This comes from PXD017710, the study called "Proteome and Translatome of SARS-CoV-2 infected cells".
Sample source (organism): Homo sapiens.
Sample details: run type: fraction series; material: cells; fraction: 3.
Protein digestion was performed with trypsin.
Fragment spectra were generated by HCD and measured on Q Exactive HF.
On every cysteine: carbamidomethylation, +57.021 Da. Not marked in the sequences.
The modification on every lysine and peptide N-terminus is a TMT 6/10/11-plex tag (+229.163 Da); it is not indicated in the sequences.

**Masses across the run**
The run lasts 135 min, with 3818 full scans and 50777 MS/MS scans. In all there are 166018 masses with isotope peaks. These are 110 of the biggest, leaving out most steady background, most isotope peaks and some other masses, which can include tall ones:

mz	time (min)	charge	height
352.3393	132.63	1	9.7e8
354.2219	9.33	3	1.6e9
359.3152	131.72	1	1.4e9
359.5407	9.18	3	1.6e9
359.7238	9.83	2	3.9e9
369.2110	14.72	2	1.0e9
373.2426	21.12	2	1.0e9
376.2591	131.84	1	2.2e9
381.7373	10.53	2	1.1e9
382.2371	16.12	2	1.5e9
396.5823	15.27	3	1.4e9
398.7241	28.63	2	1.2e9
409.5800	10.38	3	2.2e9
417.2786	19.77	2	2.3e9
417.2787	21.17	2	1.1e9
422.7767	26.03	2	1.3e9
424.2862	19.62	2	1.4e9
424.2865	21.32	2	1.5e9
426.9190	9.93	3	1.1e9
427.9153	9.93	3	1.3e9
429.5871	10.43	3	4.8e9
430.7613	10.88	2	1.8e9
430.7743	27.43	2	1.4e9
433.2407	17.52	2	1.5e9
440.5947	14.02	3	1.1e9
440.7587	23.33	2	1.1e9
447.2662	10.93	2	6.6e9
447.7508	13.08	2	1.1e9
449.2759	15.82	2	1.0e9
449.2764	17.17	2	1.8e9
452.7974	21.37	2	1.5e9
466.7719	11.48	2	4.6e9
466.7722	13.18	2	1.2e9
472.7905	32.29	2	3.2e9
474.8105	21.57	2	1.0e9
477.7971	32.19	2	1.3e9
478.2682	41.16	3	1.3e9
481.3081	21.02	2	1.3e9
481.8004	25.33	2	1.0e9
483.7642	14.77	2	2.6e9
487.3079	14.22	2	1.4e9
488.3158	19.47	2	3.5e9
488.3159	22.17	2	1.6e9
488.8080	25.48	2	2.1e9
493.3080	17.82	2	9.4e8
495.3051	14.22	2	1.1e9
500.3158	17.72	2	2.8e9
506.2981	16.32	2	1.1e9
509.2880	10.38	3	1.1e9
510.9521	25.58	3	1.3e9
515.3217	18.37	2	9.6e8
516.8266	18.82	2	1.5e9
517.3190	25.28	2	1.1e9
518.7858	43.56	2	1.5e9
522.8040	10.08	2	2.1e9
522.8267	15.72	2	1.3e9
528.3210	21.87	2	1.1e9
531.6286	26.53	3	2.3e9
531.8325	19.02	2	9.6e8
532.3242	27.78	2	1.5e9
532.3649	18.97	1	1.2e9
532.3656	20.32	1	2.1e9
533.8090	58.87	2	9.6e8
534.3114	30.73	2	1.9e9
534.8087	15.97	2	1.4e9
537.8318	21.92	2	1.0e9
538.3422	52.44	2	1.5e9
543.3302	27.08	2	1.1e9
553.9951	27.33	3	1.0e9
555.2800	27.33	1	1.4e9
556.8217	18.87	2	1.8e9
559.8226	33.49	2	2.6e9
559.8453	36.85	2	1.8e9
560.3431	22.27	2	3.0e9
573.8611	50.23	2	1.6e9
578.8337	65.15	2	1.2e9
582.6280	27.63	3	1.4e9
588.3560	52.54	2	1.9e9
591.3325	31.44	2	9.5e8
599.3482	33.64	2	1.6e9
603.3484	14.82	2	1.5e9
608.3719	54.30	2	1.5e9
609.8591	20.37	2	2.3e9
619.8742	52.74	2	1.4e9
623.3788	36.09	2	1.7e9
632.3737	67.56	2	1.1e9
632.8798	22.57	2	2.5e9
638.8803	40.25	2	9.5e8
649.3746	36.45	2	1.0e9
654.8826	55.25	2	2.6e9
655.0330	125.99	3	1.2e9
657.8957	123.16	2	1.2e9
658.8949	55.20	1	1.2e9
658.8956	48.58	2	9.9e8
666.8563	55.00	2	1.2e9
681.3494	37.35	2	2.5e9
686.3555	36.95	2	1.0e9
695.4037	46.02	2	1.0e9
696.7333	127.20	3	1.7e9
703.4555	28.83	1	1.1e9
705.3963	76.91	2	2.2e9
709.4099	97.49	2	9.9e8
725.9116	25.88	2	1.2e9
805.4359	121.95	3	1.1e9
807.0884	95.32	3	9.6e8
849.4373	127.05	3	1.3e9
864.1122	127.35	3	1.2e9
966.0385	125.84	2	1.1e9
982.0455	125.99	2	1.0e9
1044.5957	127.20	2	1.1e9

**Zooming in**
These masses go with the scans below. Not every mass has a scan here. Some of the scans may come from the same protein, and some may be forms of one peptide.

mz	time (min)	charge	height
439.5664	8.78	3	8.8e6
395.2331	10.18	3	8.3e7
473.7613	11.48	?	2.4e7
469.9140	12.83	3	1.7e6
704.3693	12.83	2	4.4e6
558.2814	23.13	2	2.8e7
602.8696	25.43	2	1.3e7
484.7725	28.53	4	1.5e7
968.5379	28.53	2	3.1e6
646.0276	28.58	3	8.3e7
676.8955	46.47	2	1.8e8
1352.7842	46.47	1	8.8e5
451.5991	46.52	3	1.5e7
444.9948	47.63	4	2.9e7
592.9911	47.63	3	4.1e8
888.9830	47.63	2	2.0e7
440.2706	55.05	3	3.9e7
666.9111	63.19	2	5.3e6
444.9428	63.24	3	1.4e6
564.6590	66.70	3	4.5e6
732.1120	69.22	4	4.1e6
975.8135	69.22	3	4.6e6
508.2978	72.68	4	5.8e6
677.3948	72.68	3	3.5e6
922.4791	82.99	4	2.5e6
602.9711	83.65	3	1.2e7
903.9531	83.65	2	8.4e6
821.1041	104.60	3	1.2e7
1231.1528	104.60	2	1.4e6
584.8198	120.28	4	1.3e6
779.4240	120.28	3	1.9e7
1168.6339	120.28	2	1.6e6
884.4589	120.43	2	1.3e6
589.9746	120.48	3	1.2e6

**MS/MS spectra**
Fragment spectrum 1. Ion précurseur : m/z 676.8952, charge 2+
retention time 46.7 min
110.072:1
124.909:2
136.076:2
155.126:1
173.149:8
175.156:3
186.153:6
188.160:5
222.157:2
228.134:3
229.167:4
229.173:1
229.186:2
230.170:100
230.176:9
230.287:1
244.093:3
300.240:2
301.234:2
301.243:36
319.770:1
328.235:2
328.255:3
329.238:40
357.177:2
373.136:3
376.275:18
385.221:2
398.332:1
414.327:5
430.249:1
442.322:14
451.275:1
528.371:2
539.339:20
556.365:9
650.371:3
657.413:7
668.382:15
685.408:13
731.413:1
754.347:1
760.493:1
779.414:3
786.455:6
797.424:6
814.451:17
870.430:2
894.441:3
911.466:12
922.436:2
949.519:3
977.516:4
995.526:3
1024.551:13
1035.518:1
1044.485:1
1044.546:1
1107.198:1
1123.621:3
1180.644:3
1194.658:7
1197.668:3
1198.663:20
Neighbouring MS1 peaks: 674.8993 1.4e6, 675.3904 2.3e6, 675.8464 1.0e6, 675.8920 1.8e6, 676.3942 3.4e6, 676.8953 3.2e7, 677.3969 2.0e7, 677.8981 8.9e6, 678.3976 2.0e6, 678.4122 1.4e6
Candidates:
- VINEEYK | 0.99
Source protein: Histone-binding protein RBBP7 (RBBP7, Q16576) (or a close relative)
Fragment matches: [(376.28, "y1"), (539.34, "y2"), (668.38, "y3"), (797.42, "y4"), (911.47, "y5"), (1024.55, "y6"), (329.24, "b1"), (442.32, "b2"), (556.37, "b3"), (685.41, "b4"), (814.45, "b5"), (977.52, "b6"), (650.37, "y3-H2O"), (779.41, "y4-H2O"), (894.44, "y5-NH3"), (301.24, "a1"), (414.33, "a2"), (528.37, "a3"), (657.41, "a4"), (786.46, "a5"), (949.52, "a6"), (228.13, "internal IN"), (244.09, "internal NE"), (357.18, "internal INE"), (373.14, "internal NEE"), (136.08, "immonium Y"), (230.17, "intact tag")]

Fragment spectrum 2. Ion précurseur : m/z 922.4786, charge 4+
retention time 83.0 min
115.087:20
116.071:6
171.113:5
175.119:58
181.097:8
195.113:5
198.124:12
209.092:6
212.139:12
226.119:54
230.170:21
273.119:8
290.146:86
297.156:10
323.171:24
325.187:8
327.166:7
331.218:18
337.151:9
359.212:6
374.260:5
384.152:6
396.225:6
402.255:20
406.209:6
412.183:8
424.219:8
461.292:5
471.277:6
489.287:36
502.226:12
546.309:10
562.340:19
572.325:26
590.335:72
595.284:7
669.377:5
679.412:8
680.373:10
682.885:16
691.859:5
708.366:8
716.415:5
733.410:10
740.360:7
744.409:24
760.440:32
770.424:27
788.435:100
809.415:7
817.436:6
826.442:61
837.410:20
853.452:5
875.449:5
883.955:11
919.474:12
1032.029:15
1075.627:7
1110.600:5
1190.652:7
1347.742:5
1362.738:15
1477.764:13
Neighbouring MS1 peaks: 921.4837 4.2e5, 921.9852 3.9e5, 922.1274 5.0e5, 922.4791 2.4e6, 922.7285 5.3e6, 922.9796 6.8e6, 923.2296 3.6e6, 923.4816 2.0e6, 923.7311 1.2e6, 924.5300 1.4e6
Candidates:
- TASTPTPPQTGGGLEPQAN(deam)GETPQVAVIVRPDDR | 0.90
Source protein: Eukaryotic translation initiation factor 4 gamma 1 (EIF4G1, Q04637)
Fragment matches: [(175.12, "y1"), (290.15, "y2"), (502.23, "y4"), (682.89, "y12++"), (733.41, "y13++"), (826.44, "y15++"), (883.96, "y16++"), (919.47, "y17++"), (1032.03, "y19++"), (331.22, "b1"), (402.26, "b2"), (489.29, "b3"), (590.34, "b4"), (788.44, "b6"), (1110.60, "b9"), (273.12, "y2-NH3"), (853.45, "y7-NH3"), (1347.74, "y12-NH3"), (817.44, "y15-H2O++"), (875.45, "y16-NH3++"), (471.28, "b3-H2O"), (572.33, "b4-H2O"), (669.38, "b5-H2O"), (770.42, "b6-H2O"), (374.26, "a2"), (461.29, "a3"), (562.34, "a4"), (760.44, "a6"), (171.11, "internal GL"), (195.11, "internal PP"), (198.12, "internal PQ-CO"), (226.12, "internal PQ"), (297.16, "internal PQA"), (323.17, "internal PPQ"), (325.19, "internal PQV"), (327.17, "internal PQT"), (396.23, "internal PQVA"), (412.18, "internal PQAN(deam)"), (424.22, "internal TPPQ"), (230.17, "intact tag")]

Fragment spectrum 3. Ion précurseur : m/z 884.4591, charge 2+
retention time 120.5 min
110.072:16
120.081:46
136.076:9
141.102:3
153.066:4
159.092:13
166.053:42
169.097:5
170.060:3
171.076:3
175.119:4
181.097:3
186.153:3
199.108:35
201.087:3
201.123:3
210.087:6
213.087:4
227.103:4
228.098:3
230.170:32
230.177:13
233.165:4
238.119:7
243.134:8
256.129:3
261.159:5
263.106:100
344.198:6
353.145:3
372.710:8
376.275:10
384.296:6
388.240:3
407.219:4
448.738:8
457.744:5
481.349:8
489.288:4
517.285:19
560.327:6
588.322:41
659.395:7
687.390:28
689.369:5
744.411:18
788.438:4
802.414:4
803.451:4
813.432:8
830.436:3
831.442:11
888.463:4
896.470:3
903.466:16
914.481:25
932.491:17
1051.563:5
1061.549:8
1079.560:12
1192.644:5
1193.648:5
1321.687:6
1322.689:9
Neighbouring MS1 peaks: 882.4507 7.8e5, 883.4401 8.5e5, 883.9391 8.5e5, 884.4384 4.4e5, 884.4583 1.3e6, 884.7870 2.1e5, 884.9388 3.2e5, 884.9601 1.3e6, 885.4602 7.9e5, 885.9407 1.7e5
Candidates:
- GTEAVGSTFLEAIPM(ox) | 0.98
Source protein: Alpha-1-antiproteinase (SERPINA1, P34955, Bos taurus), a common contaminant
Fragment matches: [(166.05, "y1"), (263.11, "y2"), (388.24, "b2"), (517.29, "b3"), (588.32, "b4"), (687.39, "b5"), (744.41, "b6"), (831.44, "b7"), (932.49, "b8"), (1079.56, "b9"), (1192.64, "b10"), (1321.69, "b11"), (199.11, "y2-CH4SO"), (813.43, "b7-H2O"), (914.48, "b8-H2O"), (1061.55, "b9-H2O"), (489.29, "a3"), (560.33, "a4"), (659.40, "a5"), (803.45, "a7"), (1051.56, "a9"), (201.09, "internal EA"), (233.17, "internal FL-CO"), (243.13, "internal LE"), (261.16, "internal FL"), (120.08, "immonium F"), (230.17, "intact tag"), (1193.65, "b10 isotope"), (1322.69, "b11 isotope")]

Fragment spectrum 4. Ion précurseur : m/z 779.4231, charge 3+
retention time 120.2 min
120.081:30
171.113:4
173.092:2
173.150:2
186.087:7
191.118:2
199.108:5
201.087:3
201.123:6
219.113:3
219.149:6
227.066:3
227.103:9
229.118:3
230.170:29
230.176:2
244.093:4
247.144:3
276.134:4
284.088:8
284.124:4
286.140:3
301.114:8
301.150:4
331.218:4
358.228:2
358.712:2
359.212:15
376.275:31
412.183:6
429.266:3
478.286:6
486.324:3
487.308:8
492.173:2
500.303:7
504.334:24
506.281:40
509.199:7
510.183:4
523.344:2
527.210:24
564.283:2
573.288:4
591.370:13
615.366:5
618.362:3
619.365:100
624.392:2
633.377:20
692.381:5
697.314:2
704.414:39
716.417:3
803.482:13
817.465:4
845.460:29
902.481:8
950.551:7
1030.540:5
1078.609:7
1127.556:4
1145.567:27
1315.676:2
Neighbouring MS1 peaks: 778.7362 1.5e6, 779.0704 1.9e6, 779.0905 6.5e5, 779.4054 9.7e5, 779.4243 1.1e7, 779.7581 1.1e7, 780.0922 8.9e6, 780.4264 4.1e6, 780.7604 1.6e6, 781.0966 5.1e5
Candidates:
- EFLPEGQDIGAFVAEQK | 0.99
Source protein: Eukaryotic translation initiation factor 4 gamma 1 (EIF4G1, Q04637)
Fragment matches: [(376.28, "y1"), (504.33, "y2"), (633.38, "y3"), (704.41, "y4"), (803.48, "y5"), (950.55, "y6"), (1078.61, "y8"), (359.21, "b1"), (506.28, "b2"), (619.37, "b3"), (716.42, "b4"), (845.46, "b5"), (902.48, "b6"), (1030.54, "b7"), (1145.57, "b8"), (1315.68, "b10"), (486.32, "y2-H2O"), (487.31, "y2-NH3"), (615.37, "y3-H2O"), (1127.56, "b8-H2O"), (331.22, "a1"), (478.29, "a2"), (591.37, "a3"), (817.47, "a5"), (171.11, "internal IG"), (173.09, "internal AE-CO"), (186.09, "internal GQ"), (191.12, "internal AF-CO"), (199.11, "internal PE-CO"), (201.09, "internal AE"), (201.12, "internal DI-CO"), (219.11, "internal AF"), (219.15, "internal FV-CO"), (227.10, "internal PE"), (229.12, "internal DI"), (244.09, "internal QD"), (247.14, "internal FV"), (276.13, "internal GAF"), (284.12, "internal PEG"), (286.14, "internal DIG"), (301.11, "internal GQD"), (412.18, "internal PEGQ"), (527.21, "internal PEGQD"), (120.08, "immonium F"), (230.17, "intact tag")]

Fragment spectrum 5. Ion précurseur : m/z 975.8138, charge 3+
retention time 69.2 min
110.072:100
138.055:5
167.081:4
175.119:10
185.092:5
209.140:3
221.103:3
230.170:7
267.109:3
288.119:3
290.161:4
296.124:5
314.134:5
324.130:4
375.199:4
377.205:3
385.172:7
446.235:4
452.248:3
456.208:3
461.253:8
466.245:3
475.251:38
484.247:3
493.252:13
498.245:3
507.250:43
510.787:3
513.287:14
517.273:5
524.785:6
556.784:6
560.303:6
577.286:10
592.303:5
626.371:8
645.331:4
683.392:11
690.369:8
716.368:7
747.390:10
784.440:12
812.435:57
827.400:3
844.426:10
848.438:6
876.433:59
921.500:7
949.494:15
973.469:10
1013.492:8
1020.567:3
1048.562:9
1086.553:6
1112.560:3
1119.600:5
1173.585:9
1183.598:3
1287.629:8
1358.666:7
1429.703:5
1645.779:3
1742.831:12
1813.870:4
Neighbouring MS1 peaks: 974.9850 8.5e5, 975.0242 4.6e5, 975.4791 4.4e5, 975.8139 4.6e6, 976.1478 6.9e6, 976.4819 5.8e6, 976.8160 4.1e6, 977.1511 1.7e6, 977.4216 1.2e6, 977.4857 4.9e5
Candidates:
- M(ox)AEIGEHVAPSEAANSLEQAQAAAER | 0.99
Source protein: Multifunctional protein CAD (CAD, P27708)
Fragment matches: [(175.12, "y1"), (375.20, "y3"), (446.24, "y4"), (517.27, "y5"), (645.33, "y6"), (716.37, "y7"), (844.43, "y8"), (973.47, "y9"), (1086.55, "y10"), (1173.59, "y11"), (1287.63, "y12"), (1358.67, "y13"), (1429.70, "y14"), (1645.78, "y16"), (1742.83, "y17"), (1813.87, "y18"), (377.21, "b1"), (577.29, "b3"), (690.37, "b4"), (747.39, "b5"), (876.43, "b6"), (1013.49, "b7"), (507.25, "b7++"), (1112.56, "b8"), (556.78, "b8++"), (1183.60, "b9"), (592.30, "b9++"), (827.40, "y8-NH3"), (513.29, "b3-CH4SO"), (626.37, "b4-CH4SO"), (683.39, "b5-CH4SO"), (812.44, "b6-CH4SO"), (949.49, "b7-CH4SO"), (498.25, "b7-H2O++"), (1048.56, "b8-CH4SO"), (1119.60, "b9-CH4SO"), (848.44, "a6"), (167.08, "internal PS-H2O"), (185.09, "internal PS"), (267.11, "internal EH"), (288.12, "internal SEA"), (296.12, "internal PSE-H2O"), (314.13, "internal PSE"), (324.13, "internal GEH"), (385.17, "internal APSE"), (456.21, "internal PSEAA"), (110.07, "immonium H"), (230.17, "intact tag")]

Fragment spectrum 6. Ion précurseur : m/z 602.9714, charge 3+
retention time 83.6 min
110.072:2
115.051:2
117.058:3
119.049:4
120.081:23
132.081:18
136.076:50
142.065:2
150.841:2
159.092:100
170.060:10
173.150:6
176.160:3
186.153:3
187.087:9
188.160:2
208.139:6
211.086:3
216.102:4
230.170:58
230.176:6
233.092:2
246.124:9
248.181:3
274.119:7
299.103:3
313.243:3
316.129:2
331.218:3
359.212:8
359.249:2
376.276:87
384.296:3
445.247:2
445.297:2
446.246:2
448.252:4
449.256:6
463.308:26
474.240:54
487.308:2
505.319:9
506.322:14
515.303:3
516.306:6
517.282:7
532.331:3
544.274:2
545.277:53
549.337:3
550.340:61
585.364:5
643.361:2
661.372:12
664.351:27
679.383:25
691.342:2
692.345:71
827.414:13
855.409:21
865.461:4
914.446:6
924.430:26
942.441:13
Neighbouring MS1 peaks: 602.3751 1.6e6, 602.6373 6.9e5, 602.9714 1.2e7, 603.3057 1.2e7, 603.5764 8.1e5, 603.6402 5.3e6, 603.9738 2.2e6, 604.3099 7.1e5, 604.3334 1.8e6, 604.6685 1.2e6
Candidates:
- EDAFYSWESSK | 0.99
Source protein: Eukaryotic translation initiation factor 4 gamma 1 (EIF4G1, Q04637)
Fragment matches: [(376.28, "y1"), (463.31, "y2"), (550.34, "y3"), (679.38, "y4"), (865.46, "y5"), (359.21, "b1"), (474.24, "b2"), (545.28, "b3"), (692.35, "b4"), (855.41, "b5"), (942.44, "b6"), (359.25, "y1-NH3"), (445.30, "y2-H2O"), (532.33, "y3-H2O"), (661.37, "y4-H2O"), (924.43, "b6-H2O"), (331.22, "a1"), (446.25, "a2"), (517.28, "a3"), (664.35, "a4"), (827.41, "a5"), (914.45, "a6"), (246.12, "internal SW-CO"), (274.12, "internal SW"), (316.13, "internal WE"), (120.08, "immonium F"), (136.08, "immonium Y"), (159.09, "immonium W"), (230.17, "intact tag")]

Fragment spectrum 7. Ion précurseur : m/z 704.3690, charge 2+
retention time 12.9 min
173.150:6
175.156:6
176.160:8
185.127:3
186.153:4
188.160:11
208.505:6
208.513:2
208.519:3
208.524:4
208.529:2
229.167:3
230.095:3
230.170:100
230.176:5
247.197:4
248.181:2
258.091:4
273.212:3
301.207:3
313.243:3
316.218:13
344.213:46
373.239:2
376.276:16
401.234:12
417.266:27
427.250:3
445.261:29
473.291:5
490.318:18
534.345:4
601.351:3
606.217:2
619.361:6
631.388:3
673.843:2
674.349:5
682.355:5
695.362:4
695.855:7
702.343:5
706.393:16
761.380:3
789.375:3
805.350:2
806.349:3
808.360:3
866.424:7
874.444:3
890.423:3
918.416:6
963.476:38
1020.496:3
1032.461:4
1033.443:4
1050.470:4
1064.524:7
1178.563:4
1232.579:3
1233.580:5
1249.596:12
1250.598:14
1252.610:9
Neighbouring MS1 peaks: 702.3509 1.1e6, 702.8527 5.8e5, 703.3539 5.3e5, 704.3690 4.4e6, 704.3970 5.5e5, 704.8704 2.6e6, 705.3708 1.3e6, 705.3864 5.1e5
Candidates:
- NTPCSENK | 0.99
Source protein: ATP-dependent DNA/RNA helicase DHX36 (DHX36, Q9H2U1)
Fragment matches: [(376.28, "y1"), (490.32, "y2"), (619.36, "y3"), (706.39, "y4"), (866.42, "y5"), (963.48, "y6"), (1064.52, "y7"), (344.21, "b1"), (445.26, "b2"), (702.34, "b4"), (789.38, "b5"), (918.42, "b6"), (1032.46, "b7"), (473.29, "y2-NH3"), (601.35, "y3-H2O"), (427.25, "b2-H2O"), (316.22, "a1"), (417.27, "a2"), (674.35, "a4"), (761.38, "a5"), (890.42, "a6"), (695.36, "precursor-H2O++"), (695.86, "precursor-NH3++"), (230.10, "internal PC-CO"), (258.09, "internal PC"), (230.17, "intact tag")]

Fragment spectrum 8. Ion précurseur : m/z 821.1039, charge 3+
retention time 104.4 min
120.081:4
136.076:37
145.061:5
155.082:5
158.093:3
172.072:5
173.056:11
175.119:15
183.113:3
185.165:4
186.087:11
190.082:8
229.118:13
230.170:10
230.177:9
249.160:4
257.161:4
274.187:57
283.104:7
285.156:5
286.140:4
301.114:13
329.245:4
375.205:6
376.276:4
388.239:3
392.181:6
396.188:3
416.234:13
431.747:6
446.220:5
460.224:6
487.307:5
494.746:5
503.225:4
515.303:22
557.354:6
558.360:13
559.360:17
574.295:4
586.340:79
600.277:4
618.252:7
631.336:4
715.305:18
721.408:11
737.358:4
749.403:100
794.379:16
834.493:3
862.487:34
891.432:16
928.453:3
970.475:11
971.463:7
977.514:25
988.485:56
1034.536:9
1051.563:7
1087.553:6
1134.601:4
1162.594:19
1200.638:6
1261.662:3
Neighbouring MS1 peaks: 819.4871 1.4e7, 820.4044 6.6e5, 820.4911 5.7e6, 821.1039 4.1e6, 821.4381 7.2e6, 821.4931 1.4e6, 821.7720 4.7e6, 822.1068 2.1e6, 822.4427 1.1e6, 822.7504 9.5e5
Candidates:
- GEVAYIDGQVLVPPGYGQDVR | 0.99
Source protein: Multifunctional protein CAD (CAD, P27708)
Fragment matches: [(175.12, "y1"), (274.19, "y2"), (574.30, "y5"), (737.36, "y6"), (794.38, "y7"), (891.43, "y8"), (446.22, "y8++"), (988.49, "y9"), (494.75, "y9++"), (1087.55, "y10"), (1200.64, "y11"), (416.23, "b2"), (515.30, "b3"), (586.34, "b4"), (749.40, "b5"), (862.49, "b6"), (977.51, "b7"), (1034.54, "b8"), (1162.59, "b9"), (1261.66, "b10"), (158.09, "y1-NH3"), (257.16, "y2-NH3"), (970.48, "y9-H2O"), (971.46, "y9-NH3"), (388.24, "a2"), (487.31, "a3"), (721.41, "a5"), (834.49, "a6"), (1134.60, "a9"), (145.06, "internal DG-CO"), (155.08, "internal PG"), (173.06, "internal DG"), (186.09, "internal GQ"), (229.12, "internal EV"), (285.16, "internal GQV"), (286.14, "internal IDG"), (301.11, "internal DGQ"), (392.18, "internal YID"), (503.23, "internal PGYGQ"), (600.28, "internal PPGYGQ"), (618.25, "internal PGYGQD"), (136.08, "immonium Y"), (230.17, "intact tag")]

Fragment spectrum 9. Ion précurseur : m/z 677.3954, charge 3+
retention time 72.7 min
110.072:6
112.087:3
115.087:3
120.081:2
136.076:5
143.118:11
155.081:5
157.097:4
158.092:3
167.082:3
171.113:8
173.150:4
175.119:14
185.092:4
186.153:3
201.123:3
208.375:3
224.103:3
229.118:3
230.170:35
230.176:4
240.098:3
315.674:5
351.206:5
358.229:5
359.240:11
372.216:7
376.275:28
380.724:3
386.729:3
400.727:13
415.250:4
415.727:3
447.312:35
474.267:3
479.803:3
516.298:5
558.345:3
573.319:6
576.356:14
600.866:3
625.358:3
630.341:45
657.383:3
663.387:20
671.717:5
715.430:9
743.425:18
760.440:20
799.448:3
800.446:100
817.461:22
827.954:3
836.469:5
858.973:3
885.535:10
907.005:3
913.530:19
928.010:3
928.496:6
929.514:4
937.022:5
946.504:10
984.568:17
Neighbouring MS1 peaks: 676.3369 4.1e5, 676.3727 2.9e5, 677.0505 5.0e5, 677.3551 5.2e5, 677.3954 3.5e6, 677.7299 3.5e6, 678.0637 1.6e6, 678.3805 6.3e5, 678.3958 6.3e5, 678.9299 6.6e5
Candidates:
- LKEELEEARDIAR | 0.90
Source protein: Eukaryotic translation initiation factor 4 gamma 1 (EIF4G1, Q04637)
Fragment matches: [(175.12, "y1"), (359.24, "y3"), (474.27, "y4"), (351.21, "y6++"), (415.73, "y7++"), (479.80, "b4++"), (600.87, "b6++"), (836.47, "b10++"), (158.09, "y1-NH3"), (827.95, "b10-NH3++"), (671.72, "precursor-NH3+++"), (112.09, "immonium R-NH3"), (230.17, "intact tag")]
Looks chimeric with: GAGTGGLGLAVEGPSEAK, charge 3, m/z 677.05; its peaks: b2 358.23, y1 376.28, b3 415.25, y2 447.31, b4 516.30, b5 573.32, y3 576.36, b6 630.34, y4 663.39, b7 743.43, y5 760.44, b8 800.45, y6 817.46, b9 913.53, y7 946.50, b10 984.57

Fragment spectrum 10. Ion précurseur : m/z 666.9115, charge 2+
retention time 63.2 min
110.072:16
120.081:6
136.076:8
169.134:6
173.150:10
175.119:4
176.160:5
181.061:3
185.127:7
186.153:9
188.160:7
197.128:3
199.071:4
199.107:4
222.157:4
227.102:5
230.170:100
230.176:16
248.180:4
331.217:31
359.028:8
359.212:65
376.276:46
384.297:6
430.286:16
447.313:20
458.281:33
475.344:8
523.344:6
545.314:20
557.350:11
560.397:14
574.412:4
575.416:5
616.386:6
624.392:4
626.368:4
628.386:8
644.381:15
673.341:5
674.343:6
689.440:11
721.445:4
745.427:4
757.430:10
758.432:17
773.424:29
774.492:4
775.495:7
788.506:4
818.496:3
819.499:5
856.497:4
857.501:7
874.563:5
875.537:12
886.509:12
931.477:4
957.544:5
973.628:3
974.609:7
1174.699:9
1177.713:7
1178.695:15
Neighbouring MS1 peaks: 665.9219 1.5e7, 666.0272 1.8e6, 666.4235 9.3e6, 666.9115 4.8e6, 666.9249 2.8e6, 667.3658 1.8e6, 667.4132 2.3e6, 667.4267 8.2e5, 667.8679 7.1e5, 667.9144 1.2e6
Candidates:
- EVSVELAK | 0.99
Source protein: Telomere length regulation protein TEL2 homolog (TELO2, Q9Y4R8)
Fragment matches: [(376.28, "y1"), (447.31, "y2"), (560.40, "y3"), (689.44, "y4"), (788.51, "y5"), (875.54, "y6"), (974.61, "y7"), (359.21, "b1"), (458.28, "b2"), (545.31, "b3"), (644.38, "b4"), (773.42, "b5"), (886.51, "b6"), (957.54, "b7"), (626.37, "b4-H2O"), (331.22, "a1"), (430.29, "a2"), (616.39, "a4"), (745.43, "a5"), (185.13, "internal LA"), (230.17, "intact tag")]
Looks chimeric with: EVVAEVVK, charge 2, m/z 665.92; its peaks: y2 475.34, b3 557.35, y3 574.41, b4 628.39, b5 757.43, y5 774.49, b6 856.50

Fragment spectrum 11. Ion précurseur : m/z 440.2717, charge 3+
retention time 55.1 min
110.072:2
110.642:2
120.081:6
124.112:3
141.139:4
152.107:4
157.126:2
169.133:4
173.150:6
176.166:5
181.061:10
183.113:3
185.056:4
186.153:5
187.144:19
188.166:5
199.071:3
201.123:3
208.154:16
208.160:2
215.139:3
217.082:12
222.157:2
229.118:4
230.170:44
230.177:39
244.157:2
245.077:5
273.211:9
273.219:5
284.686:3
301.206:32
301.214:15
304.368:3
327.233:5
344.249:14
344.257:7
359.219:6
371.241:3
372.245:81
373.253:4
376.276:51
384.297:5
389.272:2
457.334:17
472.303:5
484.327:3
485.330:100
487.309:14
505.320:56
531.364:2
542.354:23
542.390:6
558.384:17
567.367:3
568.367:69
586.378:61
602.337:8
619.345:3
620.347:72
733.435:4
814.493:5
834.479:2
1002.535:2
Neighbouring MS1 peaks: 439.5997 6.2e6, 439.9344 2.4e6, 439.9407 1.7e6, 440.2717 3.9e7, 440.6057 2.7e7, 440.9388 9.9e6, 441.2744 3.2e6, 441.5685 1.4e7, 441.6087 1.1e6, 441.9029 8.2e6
Candidates:
- AALTIDEK | 0.99
Source protein: Alpha-1-antiproteinase (SERPINA1, P34955, Bos taurus), a common contaminant
Fragment matches: [(376.28, "y1"), (505.32, "y2"), (620.35, "y3"), (733.44, "y4"), (834.48, "y5"), (301.21, "b1"), (372.25, "b2"), (485.33, "b3"), (586.38, "b4"), (814.49, "b6"), (487.31, "y2-H2O"), (244.16, "y2-H2O++"), (602.34, "y3-H2O"), (568.37, "b4-H2O"), (273.21, "a1"), (344.25, "a2"), (457.33, "a3"), (558.38, "a4"), (187.14, "internal LT-CO"), (201.12, "internal ID-CO"), (215.14, "internal LT"), (217.08, "internal DE-CO"), (229.12, "internal ID"), (245.08, "internal DE"), (230.17, "intact tag")]

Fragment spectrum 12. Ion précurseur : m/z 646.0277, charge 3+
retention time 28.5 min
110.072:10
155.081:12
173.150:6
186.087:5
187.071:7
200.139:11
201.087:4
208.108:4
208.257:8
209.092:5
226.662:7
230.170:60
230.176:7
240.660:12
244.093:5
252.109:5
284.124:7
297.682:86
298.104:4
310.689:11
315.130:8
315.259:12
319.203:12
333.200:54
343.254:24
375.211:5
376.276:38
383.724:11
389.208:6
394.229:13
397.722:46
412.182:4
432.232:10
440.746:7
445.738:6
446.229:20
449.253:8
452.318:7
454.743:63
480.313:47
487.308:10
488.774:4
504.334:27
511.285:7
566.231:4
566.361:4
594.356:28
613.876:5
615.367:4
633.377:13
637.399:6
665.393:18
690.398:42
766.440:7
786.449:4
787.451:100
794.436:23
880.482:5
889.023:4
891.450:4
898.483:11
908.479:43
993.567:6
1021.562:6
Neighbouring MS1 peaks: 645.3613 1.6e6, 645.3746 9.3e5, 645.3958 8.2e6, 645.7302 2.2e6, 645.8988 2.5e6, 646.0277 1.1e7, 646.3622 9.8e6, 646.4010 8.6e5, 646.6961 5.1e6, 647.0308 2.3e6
Candidates:
- IHNAENIQPGEQK | 0.99
Source protein: Eukaryotic translation initiation factor 4 gamma 1 (EIF4G1, Q04637)
Fragment matches: [(376.28, "y1"), (504.33, "y2"), (633.38, "y3"), (690.40, "y4"), (787.45, "y5"), (394.23, "y5++"), (343.25, "b1"), (480.31, "b2"), (240.66, "b2++"), (594.36, "b3"), (297.68, "b3++"), (665.39, "b4"), (333.20, "b4++"), (794.44, "b5"), (397.72, "b5++"), (908.48, "b6"), (454.74, "b6++"), (1021.56, "b7"), (511.29, "b7++"), (487.31, "y2-NH3"), (615.37, "y3-H2O"), (898.48, "y6-NH3"), (449.25, "y6-H2O++"), (389.21, "b5-NH3++"), (891.45, "b6-NH3"), (445.74, "b6-H2O++"), (446.23, "b6-NH3++"), (315.26, "a1"), (452.32, "a2"), (566.36, "a3"), (637.40, "a4"), (766.44, "a5"), (880.48, "a6"), (993.57, "a7"), (155.08, "internal PG"), (186.09, "internal NA"), (187.07, "internal GE"), (201.09, "internal AE"), (244.09, "internal EN"), (252.11, "internal HN"), (284.12, "internal PGE"), (315.13, "internal NAE"), (412.18, "internal QPGE"), (110.07, "immonium H"), (230.17, "intact tag")]

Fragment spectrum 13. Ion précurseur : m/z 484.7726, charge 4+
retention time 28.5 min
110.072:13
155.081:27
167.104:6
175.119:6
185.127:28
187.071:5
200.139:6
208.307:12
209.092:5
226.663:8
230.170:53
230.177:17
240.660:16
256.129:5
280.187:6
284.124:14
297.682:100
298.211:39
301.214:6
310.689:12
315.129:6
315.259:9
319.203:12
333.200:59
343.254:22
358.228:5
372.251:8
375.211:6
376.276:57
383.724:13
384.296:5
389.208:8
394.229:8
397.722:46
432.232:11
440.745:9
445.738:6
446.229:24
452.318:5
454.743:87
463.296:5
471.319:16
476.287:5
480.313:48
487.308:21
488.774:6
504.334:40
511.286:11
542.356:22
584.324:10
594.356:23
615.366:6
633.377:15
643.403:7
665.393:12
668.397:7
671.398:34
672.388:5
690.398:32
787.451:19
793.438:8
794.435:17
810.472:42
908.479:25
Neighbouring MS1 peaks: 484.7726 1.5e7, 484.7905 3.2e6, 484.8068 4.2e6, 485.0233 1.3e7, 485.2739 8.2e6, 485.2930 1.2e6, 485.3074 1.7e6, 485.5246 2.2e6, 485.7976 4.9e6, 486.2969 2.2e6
The same neutral mass as scan 12, in a different charge state and at about the same time. Shared peaks include that scan's b6++, b7++, y1, y2, y3, y4, y5 and y5++.
Candidates:
- IHNAENIQPGEQK | 0.99
Source protein: Eukaryotic translation initiation factor 4 gamma 1 (EIF4G1, Q04637)
Fragment matches: [(376.28, "y1"), (504.33, "y2"), (633.38, "y3"), (690.40, "y4"), (787.45, "y5"), (394.23, "y5++"), (343.25, "b1"), (480.31, "b2"), (240.66, "b2++"), (594.36, "b3"), (297.68, "b3++"), (665.39, "b4"), (333.20, "b4++"), (794.44, "b5"), (397.72, "b5++"), (908.48, "b6"), (454.74, "b6++"), (511.29, "b7++"), (487.31, "y2-NH3"), (615.37, "y3-H2O"), (672.39, "y4-H2O"), (389.21, "b5-NH3++"), (445.74, "b6-H2O++"), (446.23, "b6-NH3++"), (315.26, "a1"), (452.32, "a2"), (155.08, "internal PG"), (187.07, "internal GE"), (284.12, "internal PGE"), (315.13, "internal NAE"), (110.07, "immonium H"), (230.17, "intact tag")]

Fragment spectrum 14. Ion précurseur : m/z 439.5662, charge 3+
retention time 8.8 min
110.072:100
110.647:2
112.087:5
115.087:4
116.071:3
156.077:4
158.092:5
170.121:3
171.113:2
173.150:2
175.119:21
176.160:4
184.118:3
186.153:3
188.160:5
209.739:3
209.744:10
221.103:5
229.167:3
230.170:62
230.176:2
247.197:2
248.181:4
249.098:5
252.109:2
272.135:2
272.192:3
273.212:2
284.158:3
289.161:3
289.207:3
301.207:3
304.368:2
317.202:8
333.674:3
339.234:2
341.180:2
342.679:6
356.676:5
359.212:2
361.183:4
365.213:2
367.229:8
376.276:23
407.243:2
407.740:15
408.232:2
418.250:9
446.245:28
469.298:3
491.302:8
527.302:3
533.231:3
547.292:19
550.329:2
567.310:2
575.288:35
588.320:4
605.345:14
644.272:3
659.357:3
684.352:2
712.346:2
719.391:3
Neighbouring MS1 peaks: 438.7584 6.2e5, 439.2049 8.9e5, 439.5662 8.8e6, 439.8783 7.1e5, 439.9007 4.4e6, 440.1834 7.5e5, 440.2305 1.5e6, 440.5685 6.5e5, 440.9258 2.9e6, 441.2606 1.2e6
Candidates:
- SEEHNDK | 0.99
Source protein: Arginine/serine-rich coiled-coil protein 2 (RSRC2, Q7L4I2)
Fragment matches: [(376.28, "y1"), (491.30, "y2"), (605.35, "y3"), (317.20, "b1"), (446.25, "b2"), (575.29, "b3"), (712.35, "b4"), (356.68, "b4++"), (588.32, "y3-NH3"), (289.21, "a1"), (418.25, "a2"), (547.29, "a3"), (684.35, "a4"), (252.11, "internal HN"), (110.07, "immonium H"), (230.17, "intact tag")]

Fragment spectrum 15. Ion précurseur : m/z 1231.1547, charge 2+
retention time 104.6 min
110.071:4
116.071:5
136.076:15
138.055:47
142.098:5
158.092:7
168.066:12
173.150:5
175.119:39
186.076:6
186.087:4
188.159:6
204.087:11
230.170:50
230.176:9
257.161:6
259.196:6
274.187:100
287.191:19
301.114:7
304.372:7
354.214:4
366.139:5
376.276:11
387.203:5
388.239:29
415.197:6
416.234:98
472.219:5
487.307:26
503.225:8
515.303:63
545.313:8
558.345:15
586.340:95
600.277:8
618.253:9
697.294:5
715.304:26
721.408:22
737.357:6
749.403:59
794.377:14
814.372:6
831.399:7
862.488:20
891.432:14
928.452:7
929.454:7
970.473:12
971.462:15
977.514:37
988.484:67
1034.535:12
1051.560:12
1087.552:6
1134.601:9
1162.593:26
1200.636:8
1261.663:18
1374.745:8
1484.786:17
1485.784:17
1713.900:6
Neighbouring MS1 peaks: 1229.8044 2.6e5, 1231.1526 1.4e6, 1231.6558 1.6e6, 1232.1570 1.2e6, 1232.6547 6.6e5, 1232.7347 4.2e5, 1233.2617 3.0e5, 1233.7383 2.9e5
The same neutral mass as scan 8, in a different charge state and at about the same time. Shared peaks include scan 8's y1, y2, y6, y7, y8, y9, y10 and y11.
Candidates:
- GEVAYIDGQVLVPPGYGQDVR | 0.99
Source protein: Multifunctional protein CAD (CAD, P27708)
Fragment matches: [(175.12, "y1"), (274.19, "y2"), (737.36, "y6"), (794.38, "y7"), (891.43, "y8"), (988.48, "y9"), (1087.55, "y10"), (1200.64, "y11"), (1484.79, "y14"), (287.19, "b1"), (416.23, "b2"), (515.30, "b3"), (586.34, "b4"), (749.40, "b5"), (862.49, "b6"), (977.51, "b7"), (1034.54, "b8"), (1162.59, "b9"), (1261.66, "b10"), (1374.75, "b11"), (158.09, "y1-NH3"), (257.16, "y2-NH3"), (970.47, "y9-H2O"), (971.46, "y9-NH3"), (259.20, "a1"), (388.24, "a2"), (487.31, "a3"), (558.35, "a4"), (721.41, "a5"), (1134.60, "a9"), (186.09, "internal GQ"), (301.11, "internal DGQ"), (415.20, "internal PPGY"), (472.22, "internal PPGYG"), (503.23, "internal PGYGQ"), (600.28, "internal PPGYGQ"), (618.25, "internal PGYGQD"), (136.08, "immonium Y"), (230.17, "intact tag"), (1485.78, "y14 isotope")]

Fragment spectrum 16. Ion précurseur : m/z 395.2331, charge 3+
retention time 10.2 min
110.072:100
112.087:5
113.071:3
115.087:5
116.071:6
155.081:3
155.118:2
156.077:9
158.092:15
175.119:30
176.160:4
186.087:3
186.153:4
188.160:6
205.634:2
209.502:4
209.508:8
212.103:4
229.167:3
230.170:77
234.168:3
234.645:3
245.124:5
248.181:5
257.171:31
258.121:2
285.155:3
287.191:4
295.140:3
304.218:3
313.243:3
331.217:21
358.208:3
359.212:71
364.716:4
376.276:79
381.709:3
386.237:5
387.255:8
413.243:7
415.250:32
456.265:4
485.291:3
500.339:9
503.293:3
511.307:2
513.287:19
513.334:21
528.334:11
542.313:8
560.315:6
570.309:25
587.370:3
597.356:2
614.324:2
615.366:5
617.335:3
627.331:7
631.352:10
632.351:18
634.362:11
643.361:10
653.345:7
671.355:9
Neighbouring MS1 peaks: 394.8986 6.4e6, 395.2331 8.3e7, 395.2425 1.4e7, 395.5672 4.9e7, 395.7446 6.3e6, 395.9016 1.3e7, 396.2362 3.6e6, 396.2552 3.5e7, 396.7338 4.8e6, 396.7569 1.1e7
Candidates:
- EPGGTHK | 0.99
Source protein: Multifunctional protein CAD (CAD, P27708)
Fragment matches: [(376.28, "y1"), (513.33, "y2"), (257.17, "y2++"), (364.72, "y5++"), (413.24, "y6++"), (359.21, "b1"), (456.27, "b2"), (513.29, "b3"), (570.31, "b4"), (671.36, "b5"), (597.36, "y3-NH3"), (653.35, "b5-H2O"), (331.22, "a1"), (485.29, "a3"), (542.31, "a4"), (643.36, "a5"), (155.08, "internal PG"), (212.10, "internal PGG"), (110.07, "immonium H"), (230.17, "intact tag")]

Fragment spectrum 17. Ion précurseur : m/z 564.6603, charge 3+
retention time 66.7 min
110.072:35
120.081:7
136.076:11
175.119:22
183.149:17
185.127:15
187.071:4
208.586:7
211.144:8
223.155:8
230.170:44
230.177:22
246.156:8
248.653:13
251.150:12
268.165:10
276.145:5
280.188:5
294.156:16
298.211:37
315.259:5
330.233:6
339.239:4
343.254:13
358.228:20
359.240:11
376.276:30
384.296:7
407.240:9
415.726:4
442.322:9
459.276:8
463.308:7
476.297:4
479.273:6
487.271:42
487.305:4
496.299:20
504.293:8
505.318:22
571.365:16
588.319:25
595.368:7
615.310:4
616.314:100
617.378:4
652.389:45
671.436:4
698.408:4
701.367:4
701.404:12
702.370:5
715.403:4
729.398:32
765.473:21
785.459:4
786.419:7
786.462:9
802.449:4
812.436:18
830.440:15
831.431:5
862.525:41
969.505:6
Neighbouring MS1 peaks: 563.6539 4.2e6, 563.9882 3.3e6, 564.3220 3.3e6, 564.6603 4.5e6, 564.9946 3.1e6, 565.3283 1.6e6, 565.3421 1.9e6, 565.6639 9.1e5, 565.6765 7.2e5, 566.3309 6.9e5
Candidates:
- QEELTPLGVHLAR | 0.99
Source protein: ATP-dependent DNA/RNA helicase DHX36 (DHX36, Q9H2U1)
Fragment matches: [(175.12, "y1"), (246.16, "y2"), (359.24, "y3"), (496.30, "y4"), (248.65, "y4++"), (595.37, "y5"), (652.39, "y6"), (765.47, "y7"), (862.53, "y8"), (358.23, "b1"), (487.27, "b2"), (616.31, "b3"), (729.40, "b4"), (830.44, "b5"), (479.27, "y4-NH3"), (812.44, "b5-H2O"), (715.40, "b11-NH3++"), (330.23, "a1"), (459.28, "a2"), (588.32, "a3"), (701.40, "a4"), (802.45, "a5"), (183.15, "internal PL-CO"), (185.13, "internal LA"), (211.14, "internal PL"), (223.16, "internal HL-CO"), (251.15, "internal HL"), (268.17, "internal PLG"), (294.16, "internal GVH"), (407.24, "internal LGVH"), (504.29, "internal PLGVH"), (617.38, "internal PLGVHL"), (110.07, "immonium H"), (230.17, "intact tag")]

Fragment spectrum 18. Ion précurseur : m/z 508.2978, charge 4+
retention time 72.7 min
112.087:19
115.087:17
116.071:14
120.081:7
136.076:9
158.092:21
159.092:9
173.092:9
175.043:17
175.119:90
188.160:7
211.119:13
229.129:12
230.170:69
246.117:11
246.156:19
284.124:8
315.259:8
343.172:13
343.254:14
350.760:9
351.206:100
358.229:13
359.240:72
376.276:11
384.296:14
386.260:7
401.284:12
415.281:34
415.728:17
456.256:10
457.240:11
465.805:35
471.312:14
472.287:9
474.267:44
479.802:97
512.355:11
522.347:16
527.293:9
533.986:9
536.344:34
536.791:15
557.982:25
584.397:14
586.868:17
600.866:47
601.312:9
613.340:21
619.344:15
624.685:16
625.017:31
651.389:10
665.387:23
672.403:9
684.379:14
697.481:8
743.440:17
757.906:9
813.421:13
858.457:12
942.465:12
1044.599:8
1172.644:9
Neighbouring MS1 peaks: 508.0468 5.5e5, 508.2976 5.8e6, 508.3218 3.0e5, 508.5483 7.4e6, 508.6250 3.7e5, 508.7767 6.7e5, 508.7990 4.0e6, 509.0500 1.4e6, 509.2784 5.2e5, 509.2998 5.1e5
The same neutral mass as scan 9, at another charge and at about the same time. Shared peaks include that scan's b4++, b6++, y1, y3, y4, y6++ and y7++.
Candidates:
- LKEELEEARDIAR | 0.99
Source protein: Eukaryotic translation initiation factor 4 gamma 1 (EIF4G1, Q04637)
Fragment matches: [(175.12, "y1"), (246.16, "y2"), (359.24, "y3"), (474.27, "y4"), (351.21, "y6++"), (415.73, "y7++"), (536.79, "y9++"), (601.31, "y10++"), (343.25, "b1"), (350.76, "b2++"), (415.28, "b3++"), (479.80, "b4++"), (536.34, "b5++"), (600.87, "b6++"), (665.39, "b7++"), (557.98, "b10+++"), (158.09, "y1-NH3"), (229.13, "y2-NH3"), (456.26, "y4-H2O"), (457.24, "y4-NH3"), (613.34, "y5-NH3"), (684.38, "y6-NH3"), (813.42, "y7-NH3"), (942.47, "y8-NH3"), (315.26, "a1"), (343.17, "internal ARD"), (112.09, "immonium R-NH3"), (230.17, "intact tag")]

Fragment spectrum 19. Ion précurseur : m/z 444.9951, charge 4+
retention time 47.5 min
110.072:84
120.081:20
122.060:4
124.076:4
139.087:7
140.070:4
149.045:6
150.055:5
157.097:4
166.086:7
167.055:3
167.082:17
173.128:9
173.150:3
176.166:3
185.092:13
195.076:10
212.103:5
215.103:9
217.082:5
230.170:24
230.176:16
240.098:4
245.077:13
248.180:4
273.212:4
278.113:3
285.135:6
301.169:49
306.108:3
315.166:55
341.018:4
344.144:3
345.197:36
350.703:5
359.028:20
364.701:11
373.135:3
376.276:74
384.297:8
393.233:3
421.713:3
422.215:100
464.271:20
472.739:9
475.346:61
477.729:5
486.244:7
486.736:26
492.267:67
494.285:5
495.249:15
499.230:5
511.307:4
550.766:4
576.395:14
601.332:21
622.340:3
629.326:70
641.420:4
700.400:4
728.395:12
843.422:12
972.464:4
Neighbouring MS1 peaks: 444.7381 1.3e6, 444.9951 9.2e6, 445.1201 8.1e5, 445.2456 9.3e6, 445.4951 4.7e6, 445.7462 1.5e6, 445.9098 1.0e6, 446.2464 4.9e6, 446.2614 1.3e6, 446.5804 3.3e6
Candidates:
- DFHVDEQTTVK | 0.99
Source protein: Alpha-1-antiproteinase (SERPINA1, P34955, Bos taurus), a common contaminant
Fragment matches: [(376.28, "y1"), (475.35, "y2"), (576.40, "y3"), (345.20, "b1"), (492.27, "b2"), (629.33, "b3"), (315.17, "b3++"), (728.40, "b4"), (364.70, "b4++"), (843.42, "b5"), (422.22, "b5++"), (972.46, "b6"), (486.74, "b6++"), (550.77, "b7++"), (477.73, "b6-H2O++"), (464.27, "a2"), (601.33, "a3"), (700.40, "a4"), (215.10, "internal VD"), (217.08, "internal DE-CO"), (245.08, "internal DE"), (285.14, "internal FH"), (344.14, "internal VDE"), (373.14, "internal DEQ"), (499.23, "internal FHVD"), (110.07, "immonium H"), (120.08, "immonium F"), (230.17, "intact tag")]

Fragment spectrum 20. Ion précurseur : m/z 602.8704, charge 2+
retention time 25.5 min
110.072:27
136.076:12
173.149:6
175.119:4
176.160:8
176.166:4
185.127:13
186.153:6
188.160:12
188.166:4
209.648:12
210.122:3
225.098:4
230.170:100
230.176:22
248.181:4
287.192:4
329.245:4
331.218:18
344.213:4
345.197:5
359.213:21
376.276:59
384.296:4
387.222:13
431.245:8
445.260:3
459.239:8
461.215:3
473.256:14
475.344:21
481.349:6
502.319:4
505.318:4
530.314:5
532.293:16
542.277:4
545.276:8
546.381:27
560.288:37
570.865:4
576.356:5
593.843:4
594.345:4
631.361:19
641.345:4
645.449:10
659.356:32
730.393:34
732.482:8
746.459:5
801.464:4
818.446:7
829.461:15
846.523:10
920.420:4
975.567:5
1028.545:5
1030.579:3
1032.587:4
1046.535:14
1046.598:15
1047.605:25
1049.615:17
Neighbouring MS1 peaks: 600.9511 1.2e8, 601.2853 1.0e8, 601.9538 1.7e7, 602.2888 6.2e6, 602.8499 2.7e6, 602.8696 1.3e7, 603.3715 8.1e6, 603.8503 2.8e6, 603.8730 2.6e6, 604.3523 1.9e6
Candidates:
- ENSVAVK | 0.99
Source protein: Unconventional myosin-Ia (MYO1A, Q9UBC5)
Fragment matches: [(376.28, "y1"), (475.34, "y2"), (546.38, "y3"), (645.45, "y4"), (732.48, "y5"), (846.52, "y6"), (359.21, "b1"), (473.26, "b2"), (560.29, "b3"), (659.36, "b4"), (730.39, "b5"), (829.46, "b6"), (542.28, "b3-H2O"), (641.35, "b4-H2O"), (331.22, "a1"), (445.26, "a2"), (532.29, "a3"), (631.36, "a4"), (801.46, "a6"), (230.17, "intact tag")]

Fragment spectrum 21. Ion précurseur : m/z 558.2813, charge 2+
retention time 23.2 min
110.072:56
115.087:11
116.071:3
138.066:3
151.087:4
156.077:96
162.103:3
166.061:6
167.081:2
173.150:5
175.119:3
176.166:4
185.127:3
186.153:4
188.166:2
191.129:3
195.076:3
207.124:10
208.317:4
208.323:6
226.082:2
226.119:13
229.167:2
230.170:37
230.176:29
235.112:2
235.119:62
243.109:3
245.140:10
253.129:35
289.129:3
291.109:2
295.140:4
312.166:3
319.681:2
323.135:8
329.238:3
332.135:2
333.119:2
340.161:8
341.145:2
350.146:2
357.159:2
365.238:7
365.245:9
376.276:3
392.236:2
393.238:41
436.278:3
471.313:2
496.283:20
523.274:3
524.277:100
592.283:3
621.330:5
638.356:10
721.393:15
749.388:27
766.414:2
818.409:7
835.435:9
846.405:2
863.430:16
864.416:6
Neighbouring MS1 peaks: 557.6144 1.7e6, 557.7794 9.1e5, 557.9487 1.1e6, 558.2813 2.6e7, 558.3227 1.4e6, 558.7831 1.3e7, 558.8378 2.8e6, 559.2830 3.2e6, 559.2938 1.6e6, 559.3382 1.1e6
Candidates:
- YMPQNPH | 0.99
Source protein: Histone-binding protein RBBP7 (RBBP7, Q16576)
Fragment matches: [(156.08, "y1"), (253.13, "y2"), (592.28, "y5"), (393.24, "b1"), (524.28, "b2"), (621.33, "b3"), (749.39, "b4"), (863.43, "b5"), (138.07, "y1-H2O"), (235.12, "y2-H2O"), (350.15, "y3-NH3"), (846.41, "b5-NH3"), (365.24, "a1"), (496.28, "a2"), (721.39, "a4"), (835.44, "a5"), (226.12, "internal PQ"), (243.11, "internal QN"), (340.16, "internal PQN"), (357.16, "internal MPQ"), (110.07, "immonium H"), (230.17, "intact tag")]

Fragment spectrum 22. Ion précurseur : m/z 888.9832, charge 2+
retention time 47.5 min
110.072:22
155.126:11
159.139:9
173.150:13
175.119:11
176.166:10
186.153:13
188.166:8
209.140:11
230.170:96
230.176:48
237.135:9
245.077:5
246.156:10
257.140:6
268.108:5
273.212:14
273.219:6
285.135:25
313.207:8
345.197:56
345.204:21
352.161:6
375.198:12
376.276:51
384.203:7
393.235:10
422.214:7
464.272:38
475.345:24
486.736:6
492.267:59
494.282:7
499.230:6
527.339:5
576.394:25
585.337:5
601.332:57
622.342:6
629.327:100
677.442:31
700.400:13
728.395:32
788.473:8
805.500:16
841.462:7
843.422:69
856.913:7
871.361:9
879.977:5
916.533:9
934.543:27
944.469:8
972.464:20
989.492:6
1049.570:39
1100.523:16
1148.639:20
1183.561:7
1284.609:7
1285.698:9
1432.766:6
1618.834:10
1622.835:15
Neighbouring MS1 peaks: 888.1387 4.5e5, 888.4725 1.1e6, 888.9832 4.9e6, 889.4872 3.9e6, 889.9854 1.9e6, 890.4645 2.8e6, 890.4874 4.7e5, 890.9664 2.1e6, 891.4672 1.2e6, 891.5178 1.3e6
The same neutral mass as scan 19, in a different charge state and at about the same time. Recurring here: scan 19's b4, b5, b5++, b6, b6++, y1, y2 and y3.
Candidates:
- DFHVDEQTTVK | 0.99
Source protein: Alpha-1-antiproteinase (SERPINA1, P34955, Bos taurus), a common contaminant
Fragment matches: [(376.28, "y1"), (475.35, "y2"), (576.39, "y3"), (677.44, "y4"), (805.50, "y5"), (934.54, "y6"), (1049.57, "y7"), (1148.64, "y8"), (1285.70, "y9"), (1432.77, "y10"), (345.20, "b1"), (492.27, "b2"), (629.33, "b3"), (728.40, "b4"), (843.42, "b5"), (422.21, "b5++"), (972.46, "b6"), (486.74, "b6++"), (1100.52, "b7"), (788.47, "y5-NH3"), (916.53, "y6-H2O"), (1183.56, "b8-H2O"), (1284.61, "b9-H2O"), (464.27, "a2"), (601.33, "a3"), (700.40, "a4"), (944.47, "a6"), (879.98, "precursor-H2O++"), (209.14, "internal HV-CO"), (237.14, "internal HV"), (245.08, "internal DE"), (257.14, "internal FH-CO"), (285.14, "internal FH"), (352.16, "internal HVD"), (384.20, "internal FHV"), (499.23, "internal FHVD"), (110.07, "immonium H"), (230.17, "intact tag")]

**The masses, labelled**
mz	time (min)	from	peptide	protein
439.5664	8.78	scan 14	SEEHNDK	RSRC2
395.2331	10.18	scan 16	EPGGTHK	CAD
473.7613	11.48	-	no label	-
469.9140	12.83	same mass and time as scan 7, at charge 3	NTPCSENK	DHX36
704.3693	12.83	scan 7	NTPCSENK	DHX36
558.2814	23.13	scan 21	YMPQNPH	RBBP7
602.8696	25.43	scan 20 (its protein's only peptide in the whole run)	ENSVAVK	MYO1A (rests on one peptide)
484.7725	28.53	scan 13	IHNAENIQPGEQK	EIF4G1
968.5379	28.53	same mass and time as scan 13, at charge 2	IHNAENIQPGEQK	EIF4G1
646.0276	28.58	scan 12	IHNAENIQPGEQK	EIF4G1
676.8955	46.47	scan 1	VINEEYK	RBBP7 (or a close relative)
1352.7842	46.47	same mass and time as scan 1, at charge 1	VINEEYK	RBBP7 (or a close relative)
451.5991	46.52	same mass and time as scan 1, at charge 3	VINEEYK	RBBP7 (or a close relative)
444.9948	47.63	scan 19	DFHVDEQTTVK	SERPINA1 of Bos taurus, a contaminant
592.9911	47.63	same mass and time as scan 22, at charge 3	DFHVDEQTTVK	SERPINA1 of Bos taurus, a contaminant
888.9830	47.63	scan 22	DFHVDEQTTVK	SERPINA1 of Bos taurus, a contaminant
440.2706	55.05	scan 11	AALTIDEK	SERPINA1 of Bos taurus, a contaminant
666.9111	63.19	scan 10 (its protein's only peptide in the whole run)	EVSVELAK	TELO2 (rests on one peptide)
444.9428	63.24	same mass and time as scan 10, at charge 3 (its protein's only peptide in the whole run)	EVSVELAK	TELO2 (rests on one peptide)
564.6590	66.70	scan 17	QEELTPLGVHLAR	DHX36
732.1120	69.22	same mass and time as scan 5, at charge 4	M(ox)AEIGEHVAPSEAANSLEQAQAAAER	CAD
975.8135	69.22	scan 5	M(ox)AEIGEHVAPSEAANSLEQAQAAAER	CAD
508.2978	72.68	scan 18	LKEELEEARDIAR	EIF4G1
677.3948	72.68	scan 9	LKEELEEARDIAR	EIF4G1
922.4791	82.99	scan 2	TASTPTPPQTGGGLEPQAN(deam)GETPQVAVIVRPDDR	EIF4G1
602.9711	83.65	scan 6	EDAFYSWESSK	EIF4G1
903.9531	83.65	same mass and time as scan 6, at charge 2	EDAFYSWESSK	EIF4G1
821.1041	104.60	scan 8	GEVAYIDGQVLVPPGYGQDVR	CAD
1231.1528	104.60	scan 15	GEVAYIDGQVLVPPGYGQDVR	CAD
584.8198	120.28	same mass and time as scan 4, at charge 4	EFLPEGQDIGAFVAEQK	EIF4G1
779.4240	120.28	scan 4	EFLPEGQDIGAFVAEQK	EIF4G1
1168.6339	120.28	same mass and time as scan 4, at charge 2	EFLPEGQDIGAFVAEQK	EIF4G1
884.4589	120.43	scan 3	GTEAVGSTFLEAIPM(ox)	SERPINA1 of Bos taurus, a contaminant
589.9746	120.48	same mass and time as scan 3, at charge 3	GTEAVGSTFLEAIPM(ox)	SERPINA1 of Bos taurus, a contaminant

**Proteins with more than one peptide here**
- Scans 1 and 21: 2 peptides of Histone-binding protein RBBP7 (RBBP7, Q16576). These scans cover residues 15-21 and 131-137 of its 425 residues. 1 of the peptides could also come from a close relative.
- Scans 2, 4, 6, 9, 12, 13 and 18: 5 peptides of Eukaryotic translation initiation factor 4 gamma 1 (EIF4G1, Q04637). These scans cover residues 202-235, 581-593, 880-892, 1405-1421 and 1557-1567 of its 1599 residues.
- Scans 3, 11, 19 and 22: 3 peptides of Alpha-1-antiproteinase (SERPINA1, P34955, Bos taurus), a common contaminant. These scans cover residues 229-239 and 358-380 of its 416 residues.
- Scans 5, 8, 15 and 16: 3 peptides of Multifunctional protein CAD (CAD, P27708). These scans cover residues 522-547, 1476-1482 and 1790-1810 of its 2225 residues.
- Scans 7 and 17: 2 peptides of ATP-dependent DNA/RNA helicase DHX36 (DHX36, Q9H2U1). These scans cover residues 132-139 and 683-695 of its 1008 residues.